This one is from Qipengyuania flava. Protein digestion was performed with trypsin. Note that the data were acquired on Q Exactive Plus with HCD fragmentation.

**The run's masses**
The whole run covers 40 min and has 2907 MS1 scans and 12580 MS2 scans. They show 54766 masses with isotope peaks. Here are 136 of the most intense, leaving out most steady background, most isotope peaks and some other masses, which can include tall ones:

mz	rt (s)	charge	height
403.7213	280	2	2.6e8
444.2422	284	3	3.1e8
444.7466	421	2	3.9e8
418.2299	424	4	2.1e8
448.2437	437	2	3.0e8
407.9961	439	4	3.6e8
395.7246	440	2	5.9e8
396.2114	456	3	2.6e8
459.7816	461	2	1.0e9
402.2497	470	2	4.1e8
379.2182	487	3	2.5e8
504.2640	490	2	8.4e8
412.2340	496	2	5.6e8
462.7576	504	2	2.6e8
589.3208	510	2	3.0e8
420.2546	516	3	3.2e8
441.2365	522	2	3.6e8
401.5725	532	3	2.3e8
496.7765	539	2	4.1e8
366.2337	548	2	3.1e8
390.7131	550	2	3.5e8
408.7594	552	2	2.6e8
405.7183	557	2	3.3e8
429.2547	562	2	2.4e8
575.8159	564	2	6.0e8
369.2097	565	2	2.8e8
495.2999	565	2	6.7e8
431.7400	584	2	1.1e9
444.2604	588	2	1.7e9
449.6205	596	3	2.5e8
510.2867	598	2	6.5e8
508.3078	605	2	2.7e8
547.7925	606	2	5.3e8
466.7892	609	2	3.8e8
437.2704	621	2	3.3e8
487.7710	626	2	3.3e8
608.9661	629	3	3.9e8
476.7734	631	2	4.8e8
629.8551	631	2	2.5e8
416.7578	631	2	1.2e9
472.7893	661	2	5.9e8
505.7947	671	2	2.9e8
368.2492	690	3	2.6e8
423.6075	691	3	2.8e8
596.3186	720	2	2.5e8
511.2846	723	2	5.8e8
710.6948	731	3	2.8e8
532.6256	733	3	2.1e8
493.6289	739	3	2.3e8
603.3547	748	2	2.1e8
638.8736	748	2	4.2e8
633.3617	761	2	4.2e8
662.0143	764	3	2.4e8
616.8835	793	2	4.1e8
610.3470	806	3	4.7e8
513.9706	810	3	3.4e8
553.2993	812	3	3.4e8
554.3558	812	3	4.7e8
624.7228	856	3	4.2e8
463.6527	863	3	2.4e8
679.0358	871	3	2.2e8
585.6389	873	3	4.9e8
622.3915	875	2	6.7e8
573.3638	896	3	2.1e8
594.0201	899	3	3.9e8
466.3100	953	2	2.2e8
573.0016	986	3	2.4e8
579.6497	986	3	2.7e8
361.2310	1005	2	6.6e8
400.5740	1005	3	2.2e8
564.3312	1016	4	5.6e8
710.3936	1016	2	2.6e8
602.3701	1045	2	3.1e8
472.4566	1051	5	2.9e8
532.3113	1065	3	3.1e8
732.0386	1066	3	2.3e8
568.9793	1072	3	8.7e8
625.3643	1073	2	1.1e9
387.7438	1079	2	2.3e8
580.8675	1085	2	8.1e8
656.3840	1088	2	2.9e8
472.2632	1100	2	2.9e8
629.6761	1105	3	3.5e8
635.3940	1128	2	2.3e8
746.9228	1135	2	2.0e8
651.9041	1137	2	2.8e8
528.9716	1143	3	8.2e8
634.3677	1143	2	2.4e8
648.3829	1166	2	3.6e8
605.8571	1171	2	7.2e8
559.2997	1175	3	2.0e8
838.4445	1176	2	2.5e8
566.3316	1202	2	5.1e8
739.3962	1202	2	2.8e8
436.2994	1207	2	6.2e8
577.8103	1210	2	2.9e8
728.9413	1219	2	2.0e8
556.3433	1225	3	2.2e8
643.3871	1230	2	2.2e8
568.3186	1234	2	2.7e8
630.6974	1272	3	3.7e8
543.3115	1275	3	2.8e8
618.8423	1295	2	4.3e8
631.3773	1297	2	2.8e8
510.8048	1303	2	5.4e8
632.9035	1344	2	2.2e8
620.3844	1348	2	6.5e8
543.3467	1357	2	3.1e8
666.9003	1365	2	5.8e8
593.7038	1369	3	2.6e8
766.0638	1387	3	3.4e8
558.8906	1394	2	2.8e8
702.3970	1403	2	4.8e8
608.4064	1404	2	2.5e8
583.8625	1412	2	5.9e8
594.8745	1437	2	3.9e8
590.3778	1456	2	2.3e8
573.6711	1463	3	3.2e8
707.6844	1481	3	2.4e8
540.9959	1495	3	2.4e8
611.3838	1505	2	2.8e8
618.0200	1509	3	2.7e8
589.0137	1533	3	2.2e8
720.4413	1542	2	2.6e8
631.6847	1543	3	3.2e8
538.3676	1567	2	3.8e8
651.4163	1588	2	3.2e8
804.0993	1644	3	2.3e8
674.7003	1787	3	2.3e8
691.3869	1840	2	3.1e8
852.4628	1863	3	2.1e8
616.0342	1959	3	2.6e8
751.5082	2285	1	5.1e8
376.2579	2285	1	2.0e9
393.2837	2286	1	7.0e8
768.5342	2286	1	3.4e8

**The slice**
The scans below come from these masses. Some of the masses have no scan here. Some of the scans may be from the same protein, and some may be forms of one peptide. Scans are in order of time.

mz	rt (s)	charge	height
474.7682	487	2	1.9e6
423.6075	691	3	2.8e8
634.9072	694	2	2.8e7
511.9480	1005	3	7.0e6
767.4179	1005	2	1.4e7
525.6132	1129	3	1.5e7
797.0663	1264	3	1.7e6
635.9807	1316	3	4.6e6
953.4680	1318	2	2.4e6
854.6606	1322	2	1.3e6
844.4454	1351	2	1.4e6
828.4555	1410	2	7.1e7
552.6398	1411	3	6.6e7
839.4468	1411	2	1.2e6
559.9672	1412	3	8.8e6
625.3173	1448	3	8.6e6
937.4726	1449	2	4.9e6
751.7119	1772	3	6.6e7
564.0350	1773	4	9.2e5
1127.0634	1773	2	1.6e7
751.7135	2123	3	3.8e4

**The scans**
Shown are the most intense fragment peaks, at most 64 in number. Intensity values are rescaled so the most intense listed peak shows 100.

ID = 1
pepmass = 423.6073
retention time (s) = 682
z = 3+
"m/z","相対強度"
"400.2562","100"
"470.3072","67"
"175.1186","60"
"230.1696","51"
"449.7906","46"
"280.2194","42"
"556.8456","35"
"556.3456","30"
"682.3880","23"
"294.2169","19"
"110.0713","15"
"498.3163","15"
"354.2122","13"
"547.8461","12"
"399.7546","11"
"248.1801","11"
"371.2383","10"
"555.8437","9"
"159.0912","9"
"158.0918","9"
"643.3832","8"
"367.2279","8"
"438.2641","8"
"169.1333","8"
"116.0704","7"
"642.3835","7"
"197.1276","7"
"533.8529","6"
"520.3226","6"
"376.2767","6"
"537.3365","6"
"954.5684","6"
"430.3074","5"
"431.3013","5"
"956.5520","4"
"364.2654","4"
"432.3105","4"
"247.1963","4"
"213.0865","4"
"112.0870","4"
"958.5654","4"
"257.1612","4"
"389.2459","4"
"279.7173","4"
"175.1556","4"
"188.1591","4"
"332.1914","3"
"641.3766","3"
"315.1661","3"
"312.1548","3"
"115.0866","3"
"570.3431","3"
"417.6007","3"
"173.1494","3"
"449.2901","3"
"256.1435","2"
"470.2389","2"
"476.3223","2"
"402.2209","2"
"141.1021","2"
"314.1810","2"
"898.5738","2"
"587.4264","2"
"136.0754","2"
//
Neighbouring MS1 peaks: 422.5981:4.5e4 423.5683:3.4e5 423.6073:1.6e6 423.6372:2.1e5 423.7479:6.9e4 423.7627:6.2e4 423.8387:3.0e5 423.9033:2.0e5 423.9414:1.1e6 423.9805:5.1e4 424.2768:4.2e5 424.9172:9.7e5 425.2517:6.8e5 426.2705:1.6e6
Peak identities: y1 at 175.1186, y3 at 371.2383, y4 at 470.3072, y6 at 682.3880, b1 at 587.4264, b1^2 at 294.2169, b3^2 at 400.2562, b4 at 898.5738, b4^2 at 449.7906, b5^2 at 498.3163, b6^2 at 547.8461, y1-NH3 at 158.0918, y2-NH3 at 257.1612, y3-NH3 at 354.2122, precursor-H2O^3 at 417.6007, int(VP-CO) at 169.1333, int(VP) at 197.1276, int(PD) at 213.0865, int(PDV) at 312.1548, Imm-R-NH3 at 112.0870, tag ion at 230.1696
Matches:
* [+229.1629]-K[+229.1629]PDVPVR | confident, 98%

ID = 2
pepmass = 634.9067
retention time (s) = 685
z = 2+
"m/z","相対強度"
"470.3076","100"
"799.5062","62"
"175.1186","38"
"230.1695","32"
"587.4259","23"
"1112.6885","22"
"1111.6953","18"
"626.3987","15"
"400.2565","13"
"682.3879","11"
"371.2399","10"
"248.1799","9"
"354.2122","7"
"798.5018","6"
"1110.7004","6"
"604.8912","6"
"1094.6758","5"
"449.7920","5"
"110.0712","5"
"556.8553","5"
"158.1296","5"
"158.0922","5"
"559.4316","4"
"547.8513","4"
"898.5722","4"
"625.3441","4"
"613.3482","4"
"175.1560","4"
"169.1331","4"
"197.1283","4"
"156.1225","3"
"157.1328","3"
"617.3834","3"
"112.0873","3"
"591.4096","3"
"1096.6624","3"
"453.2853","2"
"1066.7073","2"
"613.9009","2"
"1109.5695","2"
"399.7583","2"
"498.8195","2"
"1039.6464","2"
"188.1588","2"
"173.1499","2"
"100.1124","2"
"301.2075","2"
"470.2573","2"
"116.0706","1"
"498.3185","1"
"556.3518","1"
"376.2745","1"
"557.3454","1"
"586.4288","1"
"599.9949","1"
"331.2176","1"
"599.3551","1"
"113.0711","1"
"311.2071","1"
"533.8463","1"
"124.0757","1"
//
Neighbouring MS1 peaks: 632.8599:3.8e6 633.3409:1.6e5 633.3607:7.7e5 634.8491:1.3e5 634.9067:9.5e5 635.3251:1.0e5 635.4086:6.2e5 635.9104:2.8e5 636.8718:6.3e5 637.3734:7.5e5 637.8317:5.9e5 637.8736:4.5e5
The same neutral mass as scan 1, at another charge and at about the same time. The peaks in common include that scan's b4, b4^2, b5^2, b6^2, y1, y3, y4 and y6.
Peak identities: y1 at 175.1186, y3 at 371.2399, y4 at 470.3076, y6 at 682.3879, b1 at 587.4259, b3 at 799.5062, b4 at 898.5722, b4^2 at 449.7920, b5^2 at 498.3185, b6^2 at 547.8513, y1-NH3 at 158.0922, y3-NH3 at 354.2122, y4-NH3 at 453.2853, a1 at 559.4316, precursor-NH3^2 at 626.3987, int(VP-CO) at 169.1331, int(VP) at 197.1283, Imm-R-NH3 at 112.0873, tag ion at 230.1695, b5^2 M+1 at 498.8195
Matches:
* [+229.1629]-K[+229.1629]PDVPVR | confident, 98%

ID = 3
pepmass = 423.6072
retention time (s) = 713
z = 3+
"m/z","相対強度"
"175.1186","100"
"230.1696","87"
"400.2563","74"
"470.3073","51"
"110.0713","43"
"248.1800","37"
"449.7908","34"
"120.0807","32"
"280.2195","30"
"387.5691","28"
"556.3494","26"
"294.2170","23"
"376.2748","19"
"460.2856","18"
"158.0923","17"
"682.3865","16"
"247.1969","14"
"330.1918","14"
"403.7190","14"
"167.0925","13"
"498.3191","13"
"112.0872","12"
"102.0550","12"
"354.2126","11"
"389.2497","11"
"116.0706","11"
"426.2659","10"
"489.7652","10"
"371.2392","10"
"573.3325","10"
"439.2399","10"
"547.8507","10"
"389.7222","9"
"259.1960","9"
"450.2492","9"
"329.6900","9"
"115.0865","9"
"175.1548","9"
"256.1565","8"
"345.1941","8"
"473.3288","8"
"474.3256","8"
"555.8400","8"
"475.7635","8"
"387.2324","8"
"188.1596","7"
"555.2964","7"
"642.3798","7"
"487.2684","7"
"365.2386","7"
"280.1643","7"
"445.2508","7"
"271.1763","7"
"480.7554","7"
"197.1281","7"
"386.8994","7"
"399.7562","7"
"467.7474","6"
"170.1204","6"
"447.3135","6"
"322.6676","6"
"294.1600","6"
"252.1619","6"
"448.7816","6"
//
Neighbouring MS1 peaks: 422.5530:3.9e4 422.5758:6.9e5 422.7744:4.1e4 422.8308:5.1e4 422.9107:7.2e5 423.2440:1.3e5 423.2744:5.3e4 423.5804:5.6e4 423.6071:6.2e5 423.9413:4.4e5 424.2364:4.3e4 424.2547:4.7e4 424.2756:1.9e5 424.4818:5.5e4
The same precursor as scan 1. The peaks in common include scan 1's b3^2, b4^2, b5^2, b6^2, y1, y3, y4 and y6.
Peak identities: y1 at 175.1186, y3 at 371.2392, y4 at 470.3073, y6 at 682.3865, b1^2 at 294.2170, b3^2 at 400.2563, b4^2 at 449.7908, b5^2 at 498.3191, b6^2 at 547.8507, y1-NH3 at 158.0923, y3-NH3 at 354.2126, Imm-R-NH3 at 112.0872, tag ion at 230.1696
Matches:
* [+229.1629]-K[+229.1629]PDVPVR | confident, 98%

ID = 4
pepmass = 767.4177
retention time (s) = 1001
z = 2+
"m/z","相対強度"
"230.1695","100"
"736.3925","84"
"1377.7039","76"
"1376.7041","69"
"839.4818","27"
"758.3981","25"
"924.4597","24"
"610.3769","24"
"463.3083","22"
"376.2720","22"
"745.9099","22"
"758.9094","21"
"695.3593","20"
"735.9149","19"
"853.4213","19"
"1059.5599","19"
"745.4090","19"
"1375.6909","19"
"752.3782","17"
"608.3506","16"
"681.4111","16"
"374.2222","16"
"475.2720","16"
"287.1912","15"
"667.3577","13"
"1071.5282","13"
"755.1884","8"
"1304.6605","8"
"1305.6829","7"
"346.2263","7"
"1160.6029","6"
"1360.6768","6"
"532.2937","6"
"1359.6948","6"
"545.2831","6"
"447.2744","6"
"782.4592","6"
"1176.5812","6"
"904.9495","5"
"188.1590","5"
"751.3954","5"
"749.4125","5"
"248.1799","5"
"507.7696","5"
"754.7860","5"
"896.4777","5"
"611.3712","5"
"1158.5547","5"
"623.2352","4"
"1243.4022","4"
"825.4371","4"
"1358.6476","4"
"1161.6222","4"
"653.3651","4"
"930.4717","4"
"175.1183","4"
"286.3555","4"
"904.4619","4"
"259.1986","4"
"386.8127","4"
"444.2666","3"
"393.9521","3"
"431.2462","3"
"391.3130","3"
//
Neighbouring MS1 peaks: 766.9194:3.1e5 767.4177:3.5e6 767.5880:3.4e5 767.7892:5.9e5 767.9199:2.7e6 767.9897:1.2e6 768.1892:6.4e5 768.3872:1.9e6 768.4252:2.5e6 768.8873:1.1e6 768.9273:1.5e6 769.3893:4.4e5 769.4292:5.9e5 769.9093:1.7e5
Peak identities: y1 at 376.2720, y2 at 463.3083, y3 at 610.3769, y4 at 681.4111, y5 at 782.4592, y6 at 839.4818, y8 at 1059.5599, y9 at 1160.6029, b1 at 287.1912, b2 at 374.2222, b3 at 475.2720, b4 at 532.2937, b5 at 695.3593, b6 at 752.3782, b7 at 853.4213, b8 at 924.4597, b9 at 1071.5282, b10 at 1158.5547, a1 at 259.1986, a2 at 346.2263, a3 at 447.2744, a5 at 667.3577, precursor-NH3^2 at 758.9094, tag ion at 230.1695
Matches:
* [+229.1629]-GSTGYGTAFSK[+229.1629] | confident, 99%

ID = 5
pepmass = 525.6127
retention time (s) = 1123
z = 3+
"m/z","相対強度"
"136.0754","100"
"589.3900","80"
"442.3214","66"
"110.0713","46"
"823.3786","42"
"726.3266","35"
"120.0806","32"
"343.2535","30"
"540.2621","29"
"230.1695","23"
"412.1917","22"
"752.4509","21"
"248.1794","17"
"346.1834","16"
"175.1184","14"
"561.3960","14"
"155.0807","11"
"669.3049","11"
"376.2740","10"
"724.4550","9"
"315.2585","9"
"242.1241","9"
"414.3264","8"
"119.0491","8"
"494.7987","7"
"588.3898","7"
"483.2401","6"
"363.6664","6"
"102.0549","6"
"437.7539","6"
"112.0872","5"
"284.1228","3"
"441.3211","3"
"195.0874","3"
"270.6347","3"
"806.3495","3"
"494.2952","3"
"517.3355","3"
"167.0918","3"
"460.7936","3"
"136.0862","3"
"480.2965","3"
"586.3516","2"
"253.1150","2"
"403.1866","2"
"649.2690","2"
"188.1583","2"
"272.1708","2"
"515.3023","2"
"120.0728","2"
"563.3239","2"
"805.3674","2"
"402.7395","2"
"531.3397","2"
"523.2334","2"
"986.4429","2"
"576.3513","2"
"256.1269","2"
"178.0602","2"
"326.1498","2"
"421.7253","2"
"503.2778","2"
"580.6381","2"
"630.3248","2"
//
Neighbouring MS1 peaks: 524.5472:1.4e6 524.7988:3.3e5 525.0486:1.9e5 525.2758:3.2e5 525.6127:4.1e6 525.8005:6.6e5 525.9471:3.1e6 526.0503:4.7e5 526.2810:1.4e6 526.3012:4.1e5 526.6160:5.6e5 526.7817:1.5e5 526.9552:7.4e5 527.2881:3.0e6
Peak identities: y1 at 175.1184, y3 at 346.1834, y4 at 483.2401, y4^2 at 242.1241, y5 at 540.2621, y5^2 at 270.6347, y6 at 669.3049, y7 at 726.3266, y7^2 at 363.6664, y8 at 823.3786, y8^2 at 412.1917, y9 at 986.4429, b1 at 343.2535, b2 at 442.3214, b3 at 589.3900, b4 at 752.4509, y5-NH3 at 523.2334, y6-H2O^2 at 326.1498, y8-H2O at 805.3674, y8-NH3 at 806.3495, y8-H2O^2 at 403.1866, a1 at 315.2585, a2 at 414.3264, a3 at 561.3960, a4 at 724.4550, int(PG) at 155.0807, int(GH-CO) at 167.0918, int(GH) at 195.0874, int(PGE) at 284.1228, Imm-E at 102.0549, Imm-H at 110.0713, Imm-R-NH3 at 112.0872, Imm-F at 120.0806, Imm-Y at 136.0754, tag ion at 230.1695
Matches:
* [+229.1629]-LVFYPGEGHGNR | confident, 99%

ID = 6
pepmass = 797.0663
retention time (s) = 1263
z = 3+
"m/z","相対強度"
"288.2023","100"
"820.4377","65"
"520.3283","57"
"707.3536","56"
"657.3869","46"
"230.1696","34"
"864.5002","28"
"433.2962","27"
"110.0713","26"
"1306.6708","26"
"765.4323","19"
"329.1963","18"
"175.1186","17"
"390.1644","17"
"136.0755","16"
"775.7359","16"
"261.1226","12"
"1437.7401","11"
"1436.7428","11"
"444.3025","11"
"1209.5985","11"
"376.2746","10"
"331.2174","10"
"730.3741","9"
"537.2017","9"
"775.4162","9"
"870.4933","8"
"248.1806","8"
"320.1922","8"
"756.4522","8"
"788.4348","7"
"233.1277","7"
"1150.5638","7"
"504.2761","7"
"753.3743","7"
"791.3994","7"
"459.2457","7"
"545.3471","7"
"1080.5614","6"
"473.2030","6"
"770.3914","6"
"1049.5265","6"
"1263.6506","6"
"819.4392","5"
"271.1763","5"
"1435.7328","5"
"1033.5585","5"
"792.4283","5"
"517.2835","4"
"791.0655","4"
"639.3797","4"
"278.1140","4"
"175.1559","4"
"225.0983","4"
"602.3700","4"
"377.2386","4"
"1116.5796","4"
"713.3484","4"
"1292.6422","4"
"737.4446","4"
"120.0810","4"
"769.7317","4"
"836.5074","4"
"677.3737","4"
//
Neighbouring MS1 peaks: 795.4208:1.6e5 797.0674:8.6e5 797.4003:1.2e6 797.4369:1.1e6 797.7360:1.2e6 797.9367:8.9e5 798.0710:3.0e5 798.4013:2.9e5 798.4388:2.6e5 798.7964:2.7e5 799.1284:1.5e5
Peak identities: y1 at 376.2746, y2 at 433.2962, y3 at 520.3283, y4 at 657.3869, y4^2 at 329.1963, y5 at 756.4522, y6 at 870.4933, y7 at 1033.5585, y7^2 at 517.2835, b1 at 377.2386, b5 at 707.3536, b6 at 820.4377, b8 at 1080.5614, b9 at 1209.5985, y4-H2O at 639.3797, y4-H2O^2 at 320.1922, precursor-CH4SO^3 at 775.7359, precursor-H2O^3 at 791.0655, int(HS) at 225.0983, int(PY-CO) at 233.1277, int(PY) at 261.1226, int(YN) at 278.1140, int(PYE) at 390.1644, int(PYEM[+15.9949]) at 537.2017, Imm-H at 110.0713, Imm-F at 120.0810, Imm-Y at 136.0755, tag ion at 230.1696, precursor-H2O^3 M+1 at 791.3994
Matches:
* [+229.1629]-FGTGDIPYEM[+15.9949]YNVHSGK[+229.1629] | confident, 99%
Probably mixed in: [+229.1629]-TLTGYVPETDIR/2 at m/z 797.44, with y1 at 175.1186, y2 at 288.2023, b2 at 444.3025, y4 at 504.2761, b3 at 545.3471, b4 at 602.3700, y6 at 730.3741, b5 at 765.4323, b6 at 864.5002, y9 at 1049.5265, y10 at 1150.5638, y11 at 1263.6506, b10 at 1306.6708

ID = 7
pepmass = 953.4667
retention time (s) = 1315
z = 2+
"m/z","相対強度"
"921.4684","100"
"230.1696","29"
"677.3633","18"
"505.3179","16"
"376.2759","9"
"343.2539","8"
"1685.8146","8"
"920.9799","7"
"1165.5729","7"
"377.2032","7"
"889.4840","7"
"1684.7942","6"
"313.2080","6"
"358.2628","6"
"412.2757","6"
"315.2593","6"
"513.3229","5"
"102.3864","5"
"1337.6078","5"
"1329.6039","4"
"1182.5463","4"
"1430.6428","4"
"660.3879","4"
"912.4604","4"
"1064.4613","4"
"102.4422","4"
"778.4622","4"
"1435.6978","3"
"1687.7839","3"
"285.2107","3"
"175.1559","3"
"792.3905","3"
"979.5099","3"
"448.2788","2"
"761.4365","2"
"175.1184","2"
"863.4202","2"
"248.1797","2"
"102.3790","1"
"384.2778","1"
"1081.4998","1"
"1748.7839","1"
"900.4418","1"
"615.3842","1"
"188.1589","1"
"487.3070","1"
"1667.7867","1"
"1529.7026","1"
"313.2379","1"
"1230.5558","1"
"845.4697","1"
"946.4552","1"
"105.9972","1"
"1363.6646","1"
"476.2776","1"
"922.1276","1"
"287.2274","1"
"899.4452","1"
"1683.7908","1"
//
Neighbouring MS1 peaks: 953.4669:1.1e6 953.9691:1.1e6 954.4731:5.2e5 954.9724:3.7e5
Peak identities: y1 at 376.2759, y2 at 505.3179, y4 at 677.3633, y5 at 792.3905, y6 at 863.4202, y7 at 1081.4998, y8 at 1182.5463, y9 at 1329.6039, y10 at 1430.6428, y11 at 1529.7026, b1 at 377.2032, b2 at 476.2776, y1-H2O at 358.2628, y2-H2O at 487.3070, y7-NH3 at 1064.4613, b2-CH4SO at 412.2757, b3-CH4SO at 513.3229, b4-CH4SO at 660.3879, b5-CH4SO at 761.4365, b6-CH4SO at 979.5099, b8-CH4SO at 1165.5729, b10-CH4SO at 1337.6078, a2 at 448.2788, precursor-CH4SO^2 at 921.4684, tag ion at 230.1696
Matches:
* [+229.1629]-M[+15.9949]VTFTW[+31.9898]ADGDEK[+229.1629] | probable, 90%

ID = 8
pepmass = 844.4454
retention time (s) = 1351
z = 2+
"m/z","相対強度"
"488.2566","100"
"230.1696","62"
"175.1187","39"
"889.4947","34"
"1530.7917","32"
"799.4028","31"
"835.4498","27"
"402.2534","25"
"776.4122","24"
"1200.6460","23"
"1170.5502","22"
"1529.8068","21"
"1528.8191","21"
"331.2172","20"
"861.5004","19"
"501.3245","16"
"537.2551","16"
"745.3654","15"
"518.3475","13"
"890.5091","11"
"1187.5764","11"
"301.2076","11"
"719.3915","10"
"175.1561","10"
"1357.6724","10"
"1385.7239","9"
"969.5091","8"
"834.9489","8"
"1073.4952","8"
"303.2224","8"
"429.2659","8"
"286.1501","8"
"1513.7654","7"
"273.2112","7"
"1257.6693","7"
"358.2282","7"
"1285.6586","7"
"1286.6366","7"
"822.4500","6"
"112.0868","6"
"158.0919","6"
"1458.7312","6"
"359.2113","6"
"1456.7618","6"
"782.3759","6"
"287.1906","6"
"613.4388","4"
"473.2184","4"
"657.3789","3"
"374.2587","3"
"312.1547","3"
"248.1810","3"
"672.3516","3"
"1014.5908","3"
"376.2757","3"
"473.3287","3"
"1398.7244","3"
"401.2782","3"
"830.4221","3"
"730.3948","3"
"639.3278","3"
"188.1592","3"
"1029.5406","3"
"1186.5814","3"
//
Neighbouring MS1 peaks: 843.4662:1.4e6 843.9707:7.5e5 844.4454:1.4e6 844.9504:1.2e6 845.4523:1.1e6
Peak identities: y1 at 175.1187, y5 at 488.2566, y8 at 799.4028, y10 at 969.5091, y11 at 1187.5764, y12 at 1286.6366, y13 at 1357.6724, b1 at 331.2172, b2 at 402.2534, b3 at 501.3245, b4 at 719.3915, b5 at 776.4122, b6 at 889.4947, b9 at 1200.6460, b10 at 1257.6693, b12 at 1385.7239, y1-NH3 at 158.0919, y2-NH3 at 286.1501, y8-NH3 at 782.3759, y11-NH3 at 1170.5502, a1 at 303.2224, a2 at 374.2587, a3 at 473.3287, a6 at 861.5004, precursor-H2O^2 at 835.4498, int(PVD) at 312.1547, Imm-R-NH3 at 112.0868, tag ion at 230.1696
Matches:
* [+229.1629]-TAVW[+31.9898]GIPVDGGAQR | probable, 90%

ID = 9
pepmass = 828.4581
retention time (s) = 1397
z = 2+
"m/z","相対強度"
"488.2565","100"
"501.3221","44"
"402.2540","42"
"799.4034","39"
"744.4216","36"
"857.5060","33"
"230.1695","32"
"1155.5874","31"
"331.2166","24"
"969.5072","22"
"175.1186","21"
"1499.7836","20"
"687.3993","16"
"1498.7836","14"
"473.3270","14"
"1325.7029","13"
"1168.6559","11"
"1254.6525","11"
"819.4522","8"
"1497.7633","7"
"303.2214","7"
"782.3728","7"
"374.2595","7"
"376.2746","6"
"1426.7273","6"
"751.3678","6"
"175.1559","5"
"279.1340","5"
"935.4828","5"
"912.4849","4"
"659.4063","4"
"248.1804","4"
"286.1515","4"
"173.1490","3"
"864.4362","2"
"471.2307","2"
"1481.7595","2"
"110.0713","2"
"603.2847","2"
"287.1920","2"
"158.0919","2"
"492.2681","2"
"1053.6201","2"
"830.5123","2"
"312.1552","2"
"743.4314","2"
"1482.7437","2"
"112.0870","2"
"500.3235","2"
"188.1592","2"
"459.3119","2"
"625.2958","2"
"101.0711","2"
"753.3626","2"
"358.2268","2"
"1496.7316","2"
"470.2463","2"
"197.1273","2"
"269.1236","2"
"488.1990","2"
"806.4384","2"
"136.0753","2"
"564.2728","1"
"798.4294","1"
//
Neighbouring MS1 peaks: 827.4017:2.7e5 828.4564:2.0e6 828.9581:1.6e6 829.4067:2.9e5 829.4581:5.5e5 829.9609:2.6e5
Relative to scan 8, this peptide measures about 31.97 Da lighter. Recurring here: scan 8's b1, b2, b3, y1, y5, y8 and y10. Moved by the same mass: scan 8's b5 to 744.4216, b6 to 857.5060, b9 to 1168.6559, y11 to 1155.5874, y12 to 1254.6525.
Peak identities: y1 at 175.1186, y5 at 488.2565, y6 at 603.2847, y8 at 799.4034, y9 at 912.4849, y10 at 969.5072, y11 at 1155.5874, y12 at 1254.6525, y13 at 1325.7029, b1 at 331.2166, b2 at 402.2540, b3 at 501.3221, b4 at 687.3993, b5 at 744.4216, b6 at 857.5060, b8 at 1053.6201, b9 at 1168.6559, y1-NH3 at 158.0919, y2-NH3 at 286.1515, y5-NH3 at 471.2307, y8-NH3 at 782.3728, a1 at 303.2214, a2 at 374.2595, a3 at 473.3270, a4 at 659.4063, precursor-H2O^2 at 819.4522, int(PV) at 197.1273, int(PVD) at 312.1552, Imm-Q at 101.0711, Imm-R-NH3 at 112.0870, tag ion at 230.1695
Matches:
* [+229.1629]-TAVWGIPVDGGAQR | confident, 99%

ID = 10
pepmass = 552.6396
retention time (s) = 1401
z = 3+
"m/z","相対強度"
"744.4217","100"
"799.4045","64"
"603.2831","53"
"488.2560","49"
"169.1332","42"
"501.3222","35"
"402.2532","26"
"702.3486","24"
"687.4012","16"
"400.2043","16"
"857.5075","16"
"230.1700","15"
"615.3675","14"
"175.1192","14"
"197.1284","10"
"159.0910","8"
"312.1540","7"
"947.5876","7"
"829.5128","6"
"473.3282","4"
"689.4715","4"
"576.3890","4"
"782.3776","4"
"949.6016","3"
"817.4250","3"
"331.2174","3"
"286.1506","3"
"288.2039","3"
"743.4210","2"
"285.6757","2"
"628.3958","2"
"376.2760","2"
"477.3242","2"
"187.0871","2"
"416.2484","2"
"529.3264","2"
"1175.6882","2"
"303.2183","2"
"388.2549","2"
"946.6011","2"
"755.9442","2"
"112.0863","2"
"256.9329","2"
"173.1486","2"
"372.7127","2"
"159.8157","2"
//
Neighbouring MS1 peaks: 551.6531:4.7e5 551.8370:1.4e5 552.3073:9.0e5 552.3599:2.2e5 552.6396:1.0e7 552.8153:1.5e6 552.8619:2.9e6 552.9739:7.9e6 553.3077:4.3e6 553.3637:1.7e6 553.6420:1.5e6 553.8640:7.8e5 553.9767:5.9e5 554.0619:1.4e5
The same neutral mass as scan 9, in a different charge state and at about the same time. The peaks in common include that scan's b3, b4, b5, b6, y1, y5, y6 and y8.
Peak identities: y1 at 175.1192, y5 at 488.2560, y6 at 603.2831, y7 at 702.3486, y8 at 799.4045, y8^2 at 400.2043, b1 at 331.2174, b2 at 402.2532, b3 at 501.3222, b4 at 687.4012, b5 at 744.4217, b6 at 857.5075, y2-NH3 at 286.1506, y8-NH3 at 782.3776, a3 at 473.3282, a6 at 829.5128, int(PV-CO) at 169.1332, int(PV) at 197.1284, int(PVD) at 312.1540, Imm-R-NH3 at 112.0863, Imm-W at 159.0910, tag ion at 230.1700
Matches:
* [+229.1629]-TAVWGIPVDGGAQR | confident, 99%

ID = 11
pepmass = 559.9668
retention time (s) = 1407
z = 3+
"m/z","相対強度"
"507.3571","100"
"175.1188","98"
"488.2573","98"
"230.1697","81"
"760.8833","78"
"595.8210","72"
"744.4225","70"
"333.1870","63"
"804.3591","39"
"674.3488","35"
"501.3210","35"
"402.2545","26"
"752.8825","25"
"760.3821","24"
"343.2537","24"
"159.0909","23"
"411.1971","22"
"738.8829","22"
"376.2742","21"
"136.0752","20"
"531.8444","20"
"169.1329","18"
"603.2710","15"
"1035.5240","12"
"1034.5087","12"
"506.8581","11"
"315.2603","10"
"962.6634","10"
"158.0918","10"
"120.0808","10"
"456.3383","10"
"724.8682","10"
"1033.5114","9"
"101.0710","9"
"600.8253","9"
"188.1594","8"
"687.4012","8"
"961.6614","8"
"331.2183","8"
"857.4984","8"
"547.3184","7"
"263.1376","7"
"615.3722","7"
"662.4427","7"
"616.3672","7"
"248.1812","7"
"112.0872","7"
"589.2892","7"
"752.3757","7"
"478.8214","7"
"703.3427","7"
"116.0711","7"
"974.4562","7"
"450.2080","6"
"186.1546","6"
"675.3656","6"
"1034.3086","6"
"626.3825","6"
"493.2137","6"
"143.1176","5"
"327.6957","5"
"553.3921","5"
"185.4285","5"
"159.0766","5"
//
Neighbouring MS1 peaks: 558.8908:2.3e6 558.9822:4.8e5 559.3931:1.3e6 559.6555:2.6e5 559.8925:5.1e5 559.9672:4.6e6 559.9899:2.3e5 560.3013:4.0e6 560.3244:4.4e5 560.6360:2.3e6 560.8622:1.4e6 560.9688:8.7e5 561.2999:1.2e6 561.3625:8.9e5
Compared with scan 9, this peptide measures about 21.98 Da heavier. The peaks in common include that scan's b1, b2, b3, b4, b5, y1 and y5.
Peak identities: y1 at 175.1188, y5 at 488.2573, y8^2 at 411.1971, y11^2 at 589.2892, b1 at 331.2183, b2 at 402.2545, b3 at 501.3210, b4 at 687.4012, b5 at 744.4225, y1-NH3 at 158.0918, y8-NH3 at 804.3591, Imm-Q at 101.0710, Imm-R-NH3 at 112.0872, Imm-W at 159.0909, tag ion at 230.1697
Matches:
* [+229.1629]-TAVWGIPVDGGAQR plus a sodium ion in place of a proton (+21.982 Da), site not determined | probable, 90%

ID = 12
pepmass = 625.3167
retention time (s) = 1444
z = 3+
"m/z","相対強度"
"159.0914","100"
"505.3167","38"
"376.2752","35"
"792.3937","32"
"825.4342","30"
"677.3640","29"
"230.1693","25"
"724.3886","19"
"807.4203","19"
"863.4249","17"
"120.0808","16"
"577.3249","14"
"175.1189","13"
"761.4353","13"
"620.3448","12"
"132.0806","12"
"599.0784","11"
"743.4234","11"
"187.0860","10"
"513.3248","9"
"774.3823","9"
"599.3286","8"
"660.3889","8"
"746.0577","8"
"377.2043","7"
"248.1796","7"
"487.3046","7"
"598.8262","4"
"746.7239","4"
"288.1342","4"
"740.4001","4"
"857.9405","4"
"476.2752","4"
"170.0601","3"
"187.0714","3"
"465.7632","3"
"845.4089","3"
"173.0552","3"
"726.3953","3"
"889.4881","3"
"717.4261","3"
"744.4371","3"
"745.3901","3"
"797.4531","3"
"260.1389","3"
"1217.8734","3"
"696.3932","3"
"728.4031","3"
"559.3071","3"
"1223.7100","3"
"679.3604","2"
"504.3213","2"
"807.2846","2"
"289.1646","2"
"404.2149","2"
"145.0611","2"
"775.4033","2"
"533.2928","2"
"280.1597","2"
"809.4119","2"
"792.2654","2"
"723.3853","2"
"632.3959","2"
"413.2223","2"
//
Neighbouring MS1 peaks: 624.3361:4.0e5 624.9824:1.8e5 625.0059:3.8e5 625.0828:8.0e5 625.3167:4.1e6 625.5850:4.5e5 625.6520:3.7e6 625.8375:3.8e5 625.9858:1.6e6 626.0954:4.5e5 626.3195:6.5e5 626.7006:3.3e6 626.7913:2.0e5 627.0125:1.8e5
Relative to scan 7, the neutral mass is about 31.99 Da lighter. The peaks in common include that scan's b1, b2, y1, y2, y4, y5 and y6.
Peak identities: y1 at 376.2752, y2 at 505.3167, y3 at 620.3448, y4 at 677.3640, y5 at 792.3937, y6 at 863.4249, b1 at 377.2043, b2 at 476.2752, b3 at 577.3249, b4 at 724.3886, b5 at 825.4342, y2-H2O at 487.3046, y5-H2O at 774.3823, y6-H2O at 845.4089, b3-CH4SO at 513.3248, b3-H2O at 559.3071, b4-CH4SO at 660.3889, b5-CH4SO at 761.4353, b5-H2O at 807.4203, a4 at 696.3932, int(DG-CO) at 145.0611, int(DG) at 173.0552, int(AD) at 187.0714, int(TW-CO) at 260.1389, int(TW) at 288.1342, Imm-F at 120.0808, Imm-W at 159.0914, tag ion at 230.1693
Matches:
* [+229.1629]-M[+15.9949]VTFTWADGDEK[+229.1629] | confident, 99%

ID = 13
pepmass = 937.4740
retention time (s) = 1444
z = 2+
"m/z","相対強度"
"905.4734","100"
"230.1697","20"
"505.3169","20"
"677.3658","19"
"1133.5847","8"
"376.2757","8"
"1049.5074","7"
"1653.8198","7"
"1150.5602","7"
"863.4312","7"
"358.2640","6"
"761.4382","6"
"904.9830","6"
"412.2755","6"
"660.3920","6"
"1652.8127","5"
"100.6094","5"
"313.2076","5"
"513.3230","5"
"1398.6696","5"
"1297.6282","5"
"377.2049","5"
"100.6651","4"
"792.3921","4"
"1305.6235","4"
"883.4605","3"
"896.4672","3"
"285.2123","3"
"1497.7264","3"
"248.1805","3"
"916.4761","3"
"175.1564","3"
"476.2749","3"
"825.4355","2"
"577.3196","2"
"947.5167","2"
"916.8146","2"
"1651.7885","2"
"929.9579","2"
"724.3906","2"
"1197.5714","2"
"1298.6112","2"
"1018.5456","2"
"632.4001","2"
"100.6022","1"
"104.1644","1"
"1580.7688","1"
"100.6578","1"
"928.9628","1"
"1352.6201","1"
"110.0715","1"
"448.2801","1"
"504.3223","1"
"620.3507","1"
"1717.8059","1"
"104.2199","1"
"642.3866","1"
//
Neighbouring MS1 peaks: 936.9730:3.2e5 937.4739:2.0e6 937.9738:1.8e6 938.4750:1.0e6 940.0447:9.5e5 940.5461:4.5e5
The same neutral mass as scan 12, at another charge and at about the same time. The peaks in common include that scan's b4, b5, y1, y2, y3, y4, y5 and y6.
Peak identities: y1 at 376.2757, y2 at 505.3169, y3 at 620.3507, y4 at 677.3658, y5 at 792.3921, y6 at 863.4312, y7 at 1049.5074, y8 at 1150.5602, y9 at 1297.6282, y10 at 1398.6696, y11 at 1497.7264, b1 at 377.2049, b2 at 476.2749, b3 at 577.3196, b4 at 724.3906, b5 at 825.4355, b8 at 1197.5714, y1-H2O at 358.2640, b2-CH4SO at 412.2755, b3-CH4SO at 513.3230, b4-CH4SO at 660.3920, b5-CH4SO at 761.4382, b6-CH4SO at 947.5167, b8-CH4SO at 1133.5847, b10-CH4SO at 1305.6235, a2 at 448.2801, precursor-CH4SO^2 at 905.4734, precursor-NH3^2 at 928.9628, tag ion at 230.1697
Matches:
* [+229.1629]-M[+15.9949]VTFTWADGDEK[+229.1629] | confident, 99%

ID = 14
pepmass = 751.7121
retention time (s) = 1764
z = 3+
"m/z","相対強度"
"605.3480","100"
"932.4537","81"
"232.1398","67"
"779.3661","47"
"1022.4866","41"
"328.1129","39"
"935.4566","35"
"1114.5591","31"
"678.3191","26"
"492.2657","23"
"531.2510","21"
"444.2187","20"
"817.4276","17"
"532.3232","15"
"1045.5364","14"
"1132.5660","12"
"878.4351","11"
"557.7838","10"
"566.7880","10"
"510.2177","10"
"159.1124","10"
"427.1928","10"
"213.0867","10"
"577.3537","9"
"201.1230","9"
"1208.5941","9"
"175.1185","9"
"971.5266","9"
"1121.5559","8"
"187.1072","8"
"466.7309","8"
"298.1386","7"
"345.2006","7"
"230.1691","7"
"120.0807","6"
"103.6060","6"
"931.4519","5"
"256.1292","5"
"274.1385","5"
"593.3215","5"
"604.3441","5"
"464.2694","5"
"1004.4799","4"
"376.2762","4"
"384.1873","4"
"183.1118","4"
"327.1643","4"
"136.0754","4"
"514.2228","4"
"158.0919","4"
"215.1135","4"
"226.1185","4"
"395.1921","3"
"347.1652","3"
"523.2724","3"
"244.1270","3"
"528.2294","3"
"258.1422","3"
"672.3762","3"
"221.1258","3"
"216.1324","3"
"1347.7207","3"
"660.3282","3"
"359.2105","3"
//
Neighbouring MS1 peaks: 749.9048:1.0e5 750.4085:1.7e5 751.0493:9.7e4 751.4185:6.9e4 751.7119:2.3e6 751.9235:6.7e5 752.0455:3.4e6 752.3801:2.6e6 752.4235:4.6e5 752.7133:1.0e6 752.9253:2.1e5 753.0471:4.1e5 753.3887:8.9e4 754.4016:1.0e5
Peak identities: y1 at 175.1185, y2 at 232.1398, y3 at 347.1652, y4 at 444.2187, y5 at 531.2510, y6 at 678.3191, y7 at 779.3661, y8 at 878.4351, y9 at 935.4566, y10 at 1022.4866, y11 at 1121.5559, y12 at 1208.5941, b2 at 492.2657, b3 at 605.3480, b5 at 817.4276, b6 at 932.4537, b7 at 1045.5364, b8 at 1132.5660, y1-NH3 at 158.0919, y2-NH3 at 215.1135, y4-NH3 at 427.1928, y5-NH3 at 514.2228, y10-H2O at 1004.4799, b8-H2O at 1114.5591, a2 at 464.2694, a3 at 577.3537, int(SV-CO) at 159.1124, int(IS-H2O) at 183.1118, int(SV) at 187.1072, int(IS) at 201.1230, int(PD) at 213.0867, int(VSG-H2O) at 226.1185, int(VSG) at 244.1270, int(SVS-H2O) at 256.1292, int(GVT) at 258.1422, int(SVS) at 274.1385, int(PDD) at 328.1129, int(PDDIS) at 528.2294, Imm-F at 120.0807, tag ion at 230.1691
Matches:
* [+229.1629]-DFLPDDISVSGVTFSPDGR | confident, 99%

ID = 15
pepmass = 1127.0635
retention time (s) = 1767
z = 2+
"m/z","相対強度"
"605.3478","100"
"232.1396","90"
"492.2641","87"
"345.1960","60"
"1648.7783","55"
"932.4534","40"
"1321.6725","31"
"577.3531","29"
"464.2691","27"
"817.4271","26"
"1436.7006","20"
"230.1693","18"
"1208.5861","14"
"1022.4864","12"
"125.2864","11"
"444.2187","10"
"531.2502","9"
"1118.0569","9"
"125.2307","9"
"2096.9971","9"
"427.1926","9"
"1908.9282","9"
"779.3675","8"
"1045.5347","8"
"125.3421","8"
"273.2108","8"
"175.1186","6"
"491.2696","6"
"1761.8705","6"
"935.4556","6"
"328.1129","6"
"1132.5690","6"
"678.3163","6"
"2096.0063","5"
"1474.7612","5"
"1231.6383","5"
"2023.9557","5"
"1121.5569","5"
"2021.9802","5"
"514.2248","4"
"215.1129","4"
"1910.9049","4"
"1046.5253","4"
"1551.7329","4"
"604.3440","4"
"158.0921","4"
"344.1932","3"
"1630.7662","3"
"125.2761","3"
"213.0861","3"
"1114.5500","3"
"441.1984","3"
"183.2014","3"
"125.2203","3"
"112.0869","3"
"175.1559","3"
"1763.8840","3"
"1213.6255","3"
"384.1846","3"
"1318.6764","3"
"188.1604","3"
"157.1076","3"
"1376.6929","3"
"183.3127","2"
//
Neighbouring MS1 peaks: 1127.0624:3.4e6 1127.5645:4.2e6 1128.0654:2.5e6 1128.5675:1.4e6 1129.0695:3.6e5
Same neutral mass as scan 14, in a different charge state and at about the same time. The peaks in common include that scan's y4, y5, y6, y7, y9, y10, y11 and y12.
Peak identities: y1 at 175.1186, y2 at 232.1396, y4 at 444.2187, y5 at 531.2502, y6 at 678.3163, y7 at 779.3675, y9 at 935.4556, y10 at 1022.4864, y11 at 1121.5569, y12 at 1208.5861, y13 at 1321.6725, y14 at 1436.7006, y15 at 1551.7329, y16 at 1648.7783, y17 at 1761.8705, y18 at 1908.9282, b1 at 345.1960, b2 at 492.2641, b3 at 605.3478, b5 at 817.4271, b6 at 932.4534, b7 at 1045.5347, b8 at 1132.5690, b9 at 1231.6383, b10 at 1318.6764, b12 at 1474.7612, b17 at 2021.9802, y1-H2O at 157.1076, y1-NH3 at 158.0921, y2-NH3 at 215.1129, y4-NH3 at 427.1926, y5-NH3 at 514.2248, y16-H2O at 1630.7662, b8-H2O at 1114.5500, b9-H2O at 1213.6255, a2 at 464.2691, a3 at 577.3531, precursor-H2O^2 at 1118.0569, int(PD) at 213.0861, int(PDD) at 328.1129, int(LPDD) at 441.1984, Imm-R-NH3 at 112.0869, tag ion at 230.1693
Matches:
* [+229.1629]-DFLPDDISVSGVTFSPDGR | confident, 99%

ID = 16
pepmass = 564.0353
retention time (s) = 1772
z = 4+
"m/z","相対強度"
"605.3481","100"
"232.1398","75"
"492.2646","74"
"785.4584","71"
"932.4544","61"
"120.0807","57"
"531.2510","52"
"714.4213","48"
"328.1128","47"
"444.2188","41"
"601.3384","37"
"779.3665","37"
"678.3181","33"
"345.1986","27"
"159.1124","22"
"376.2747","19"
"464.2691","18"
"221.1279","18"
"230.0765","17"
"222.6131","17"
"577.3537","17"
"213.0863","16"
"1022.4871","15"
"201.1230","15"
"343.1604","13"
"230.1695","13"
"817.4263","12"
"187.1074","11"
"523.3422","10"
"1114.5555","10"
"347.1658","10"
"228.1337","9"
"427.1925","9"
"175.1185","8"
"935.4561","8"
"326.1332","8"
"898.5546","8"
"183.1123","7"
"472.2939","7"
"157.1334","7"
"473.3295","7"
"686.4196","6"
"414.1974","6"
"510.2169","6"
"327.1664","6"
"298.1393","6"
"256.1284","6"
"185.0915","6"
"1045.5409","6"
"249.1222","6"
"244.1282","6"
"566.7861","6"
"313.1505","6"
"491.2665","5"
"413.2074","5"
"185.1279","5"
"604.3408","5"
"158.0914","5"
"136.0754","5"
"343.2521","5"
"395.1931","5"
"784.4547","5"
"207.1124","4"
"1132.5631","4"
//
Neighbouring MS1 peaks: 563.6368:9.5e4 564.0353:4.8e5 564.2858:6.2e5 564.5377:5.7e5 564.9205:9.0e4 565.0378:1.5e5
The same neutral mass as scan 15, in a different charge state and at about the same time. Recurring here: scan 15's y1, y2, y4, y5, y6, y7, y9 and y10.
Peak identities: y1 at 175.1185, y2 at 232.1398, y3 at 347.1658, y4 at 444.2188, y4^2 at 222.6131, y5 at 531.2510, y6 at 678.3181, y7 at 779.3665, y9 at 935.4561, y10 at 1022.4871, b1 at 345.1986, b2 at 492.2646, b3 at 605.3481, b5 at 817.4263, b6 at 932.4544, b7 at 1045.5409, b8 at 1132.5631, y1-NH3 at 158.0914, y4-NH3 at 427.1925, b8-H2O at 1114.5555, a2 at 464.2691, a3 at 577.3537, int(SV-CO) at 159.1124, int(IS-H2O) at 183.1123, int(SP) at 185.0915, int(SV) at 187.1074, int(IS) at 201.1230, int(PD) at 213.0863, int(TF-CO) at 221.1279, int(VSG) at 244.1282, int(TF) at 249.1222, int(PDD) at 328.1128, Imm-F at 120.0807, tag ion at 230.1695
Matches:
* [+229.1629]-DFLPDDISVSGVTFSPDGR | confident, 99%

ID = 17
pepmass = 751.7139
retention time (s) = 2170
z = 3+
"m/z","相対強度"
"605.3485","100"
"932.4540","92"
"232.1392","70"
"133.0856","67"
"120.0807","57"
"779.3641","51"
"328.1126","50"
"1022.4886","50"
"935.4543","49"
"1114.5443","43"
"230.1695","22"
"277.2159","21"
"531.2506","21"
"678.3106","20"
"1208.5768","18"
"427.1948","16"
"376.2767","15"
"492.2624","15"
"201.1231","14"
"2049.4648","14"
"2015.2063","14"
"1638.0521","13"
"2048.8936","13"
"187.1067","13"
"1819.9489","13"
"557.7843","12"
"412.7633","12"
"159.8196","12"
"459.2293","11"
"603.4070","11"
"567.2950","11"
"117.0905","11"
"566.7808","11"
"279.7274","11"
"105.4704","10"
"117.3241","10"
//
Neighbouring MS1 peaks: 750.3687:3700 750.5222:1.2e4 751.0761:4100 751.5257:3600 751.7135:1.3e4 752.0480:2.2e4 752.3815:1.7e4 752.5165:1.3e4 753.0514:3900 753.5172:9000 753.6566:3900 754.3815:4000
The same precursor as scan 14, but 7 min later. The peaks in common include scan 14's b6, y2, y5, y6, y7, y9, y10 and y12.
Peak identities: y2 at 232.1392, y5 at 531.2506, y6 at 678.3106, y7 at 779.3641, y9 at 935.4543, y10 at 1022.4886, y12 at 1208.5768, b2 at 492.2624, b3 at 605.3485, b6 at 932.4540, y4-NH3 at 427.1948, y9-H2O^2 at 459.2293, b8-H2O at 1114.5443, int(SV) at 187.1067, int(IS) at 201.1231, int(PDD) at 328.1126, Imm-F at 120.0807, tag ion at 230.1695
Matches:
* [+229.1629]-DFLPDDISVSGVTFSPDGR | confident, 99%

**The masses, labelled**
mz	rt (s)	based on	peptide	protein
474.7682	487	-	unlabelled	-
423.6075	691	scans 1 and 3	[+229.1629]-K[+229.1629]PDVPVR	Peptidase (A0A3T1CE49)
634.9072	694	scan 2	[+229.1629]-K[+229.1629]PDVPVR	Peptidase (A0A3T1CE49)
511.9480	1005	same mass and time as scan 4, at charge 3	[+229.1629]-GSTGYGTAFSK[+229.1629]	Peptidase (A0A3T1CE49)
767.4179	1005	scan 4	[+229.1629]-GSTGYGTAFSK[+229.1629]	Peptidase (A0A3T1CE49)
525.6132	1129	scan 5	[+229.1629]-LVFYPGEGHGNR	Peptidase (A0A3T1CE49)
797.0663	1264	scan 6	[+229.1629]-FGTGDIPYEM[+15.9949]YNVHSGK[+229.1629]	Peptidase (A0A3T1CE49)
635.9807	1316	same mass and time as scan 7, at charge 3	[+229.1629]-M[+15.9949]VTFTW[+31.9898]ADGDEK[+229.1629]	Peptidase (A0A3T1CE49)
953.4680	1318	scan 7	[+229.1629]-M[+15.9949]VTFTW[+31.9898]ADGDEK[+229.1629]	Peptidase (A0A3T1CE49)
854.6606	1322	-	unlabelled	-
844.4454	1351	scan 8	[+229.1629]-TAVW[+31.9898]GIPVDGGAQR	Peptidase (A0A3T1CE49)
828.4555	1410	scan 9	[+229.1629]-TAVWGIPVDGGAQR	Peptidase (A0A3T1CE49)
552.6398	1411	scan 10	[+229.1629]-TAVWGIPVDGGAQR	Peptidase (A0A3T1CE49)
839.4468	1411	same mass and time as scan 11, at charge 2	[+229.1629]-TAVWGIPVDGGAQR + a sodium ion in place of a proton (+21.982 Da) (site open)	Peptidase (A0A3T1CE49)
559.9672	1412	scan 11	[+229.1629]-TAVWGIPVDGGAQR + a sodium ion in place of a proton (+21.982 Da) (site open)	Peptidase (A0A3T1CE49)
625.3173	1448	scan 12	[+229.1629]-M[+15.9949]VTFTWADGDEK[+229.1629]	Peptidase (A0A3T1CE49)
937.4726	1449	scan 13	[+229.1629]-M[+15.9949]VTFTWADGDEK[+229.1629]	Peptidase (A0A3T1CE49)
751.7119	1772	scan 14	[+229.1629]-DFLPDDISVSGVTFSPDGR	Peptidase (A0A3T1CE49)
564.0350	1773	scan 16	[+229.1629]-DFLPDDISVSGVTFSPDGR	Peptidase (A0A3T1CE49)
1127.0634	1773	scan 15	[+229.1629]-DFLPDDISVSGVTFSPDGR	Peptidase (A0A3T1CE49)
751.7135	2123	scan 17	[+229.1629]-DFLPDDISVSGVTFSPDGR	Peptidase (A0A3T1CE49)

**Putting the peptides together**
- Scans 1, 2, 3, 4, 5, 6, 7, 8, 9, 10, 11, 12, 13, 14, 15, 16 and 17: 7 peptides of Peptidase (EKJ_00750, A0A3T1CE49, Qipengyuania flava). These scans cover residues 84-128, 470-480, 551-567 and 619-637 of its 684 residues.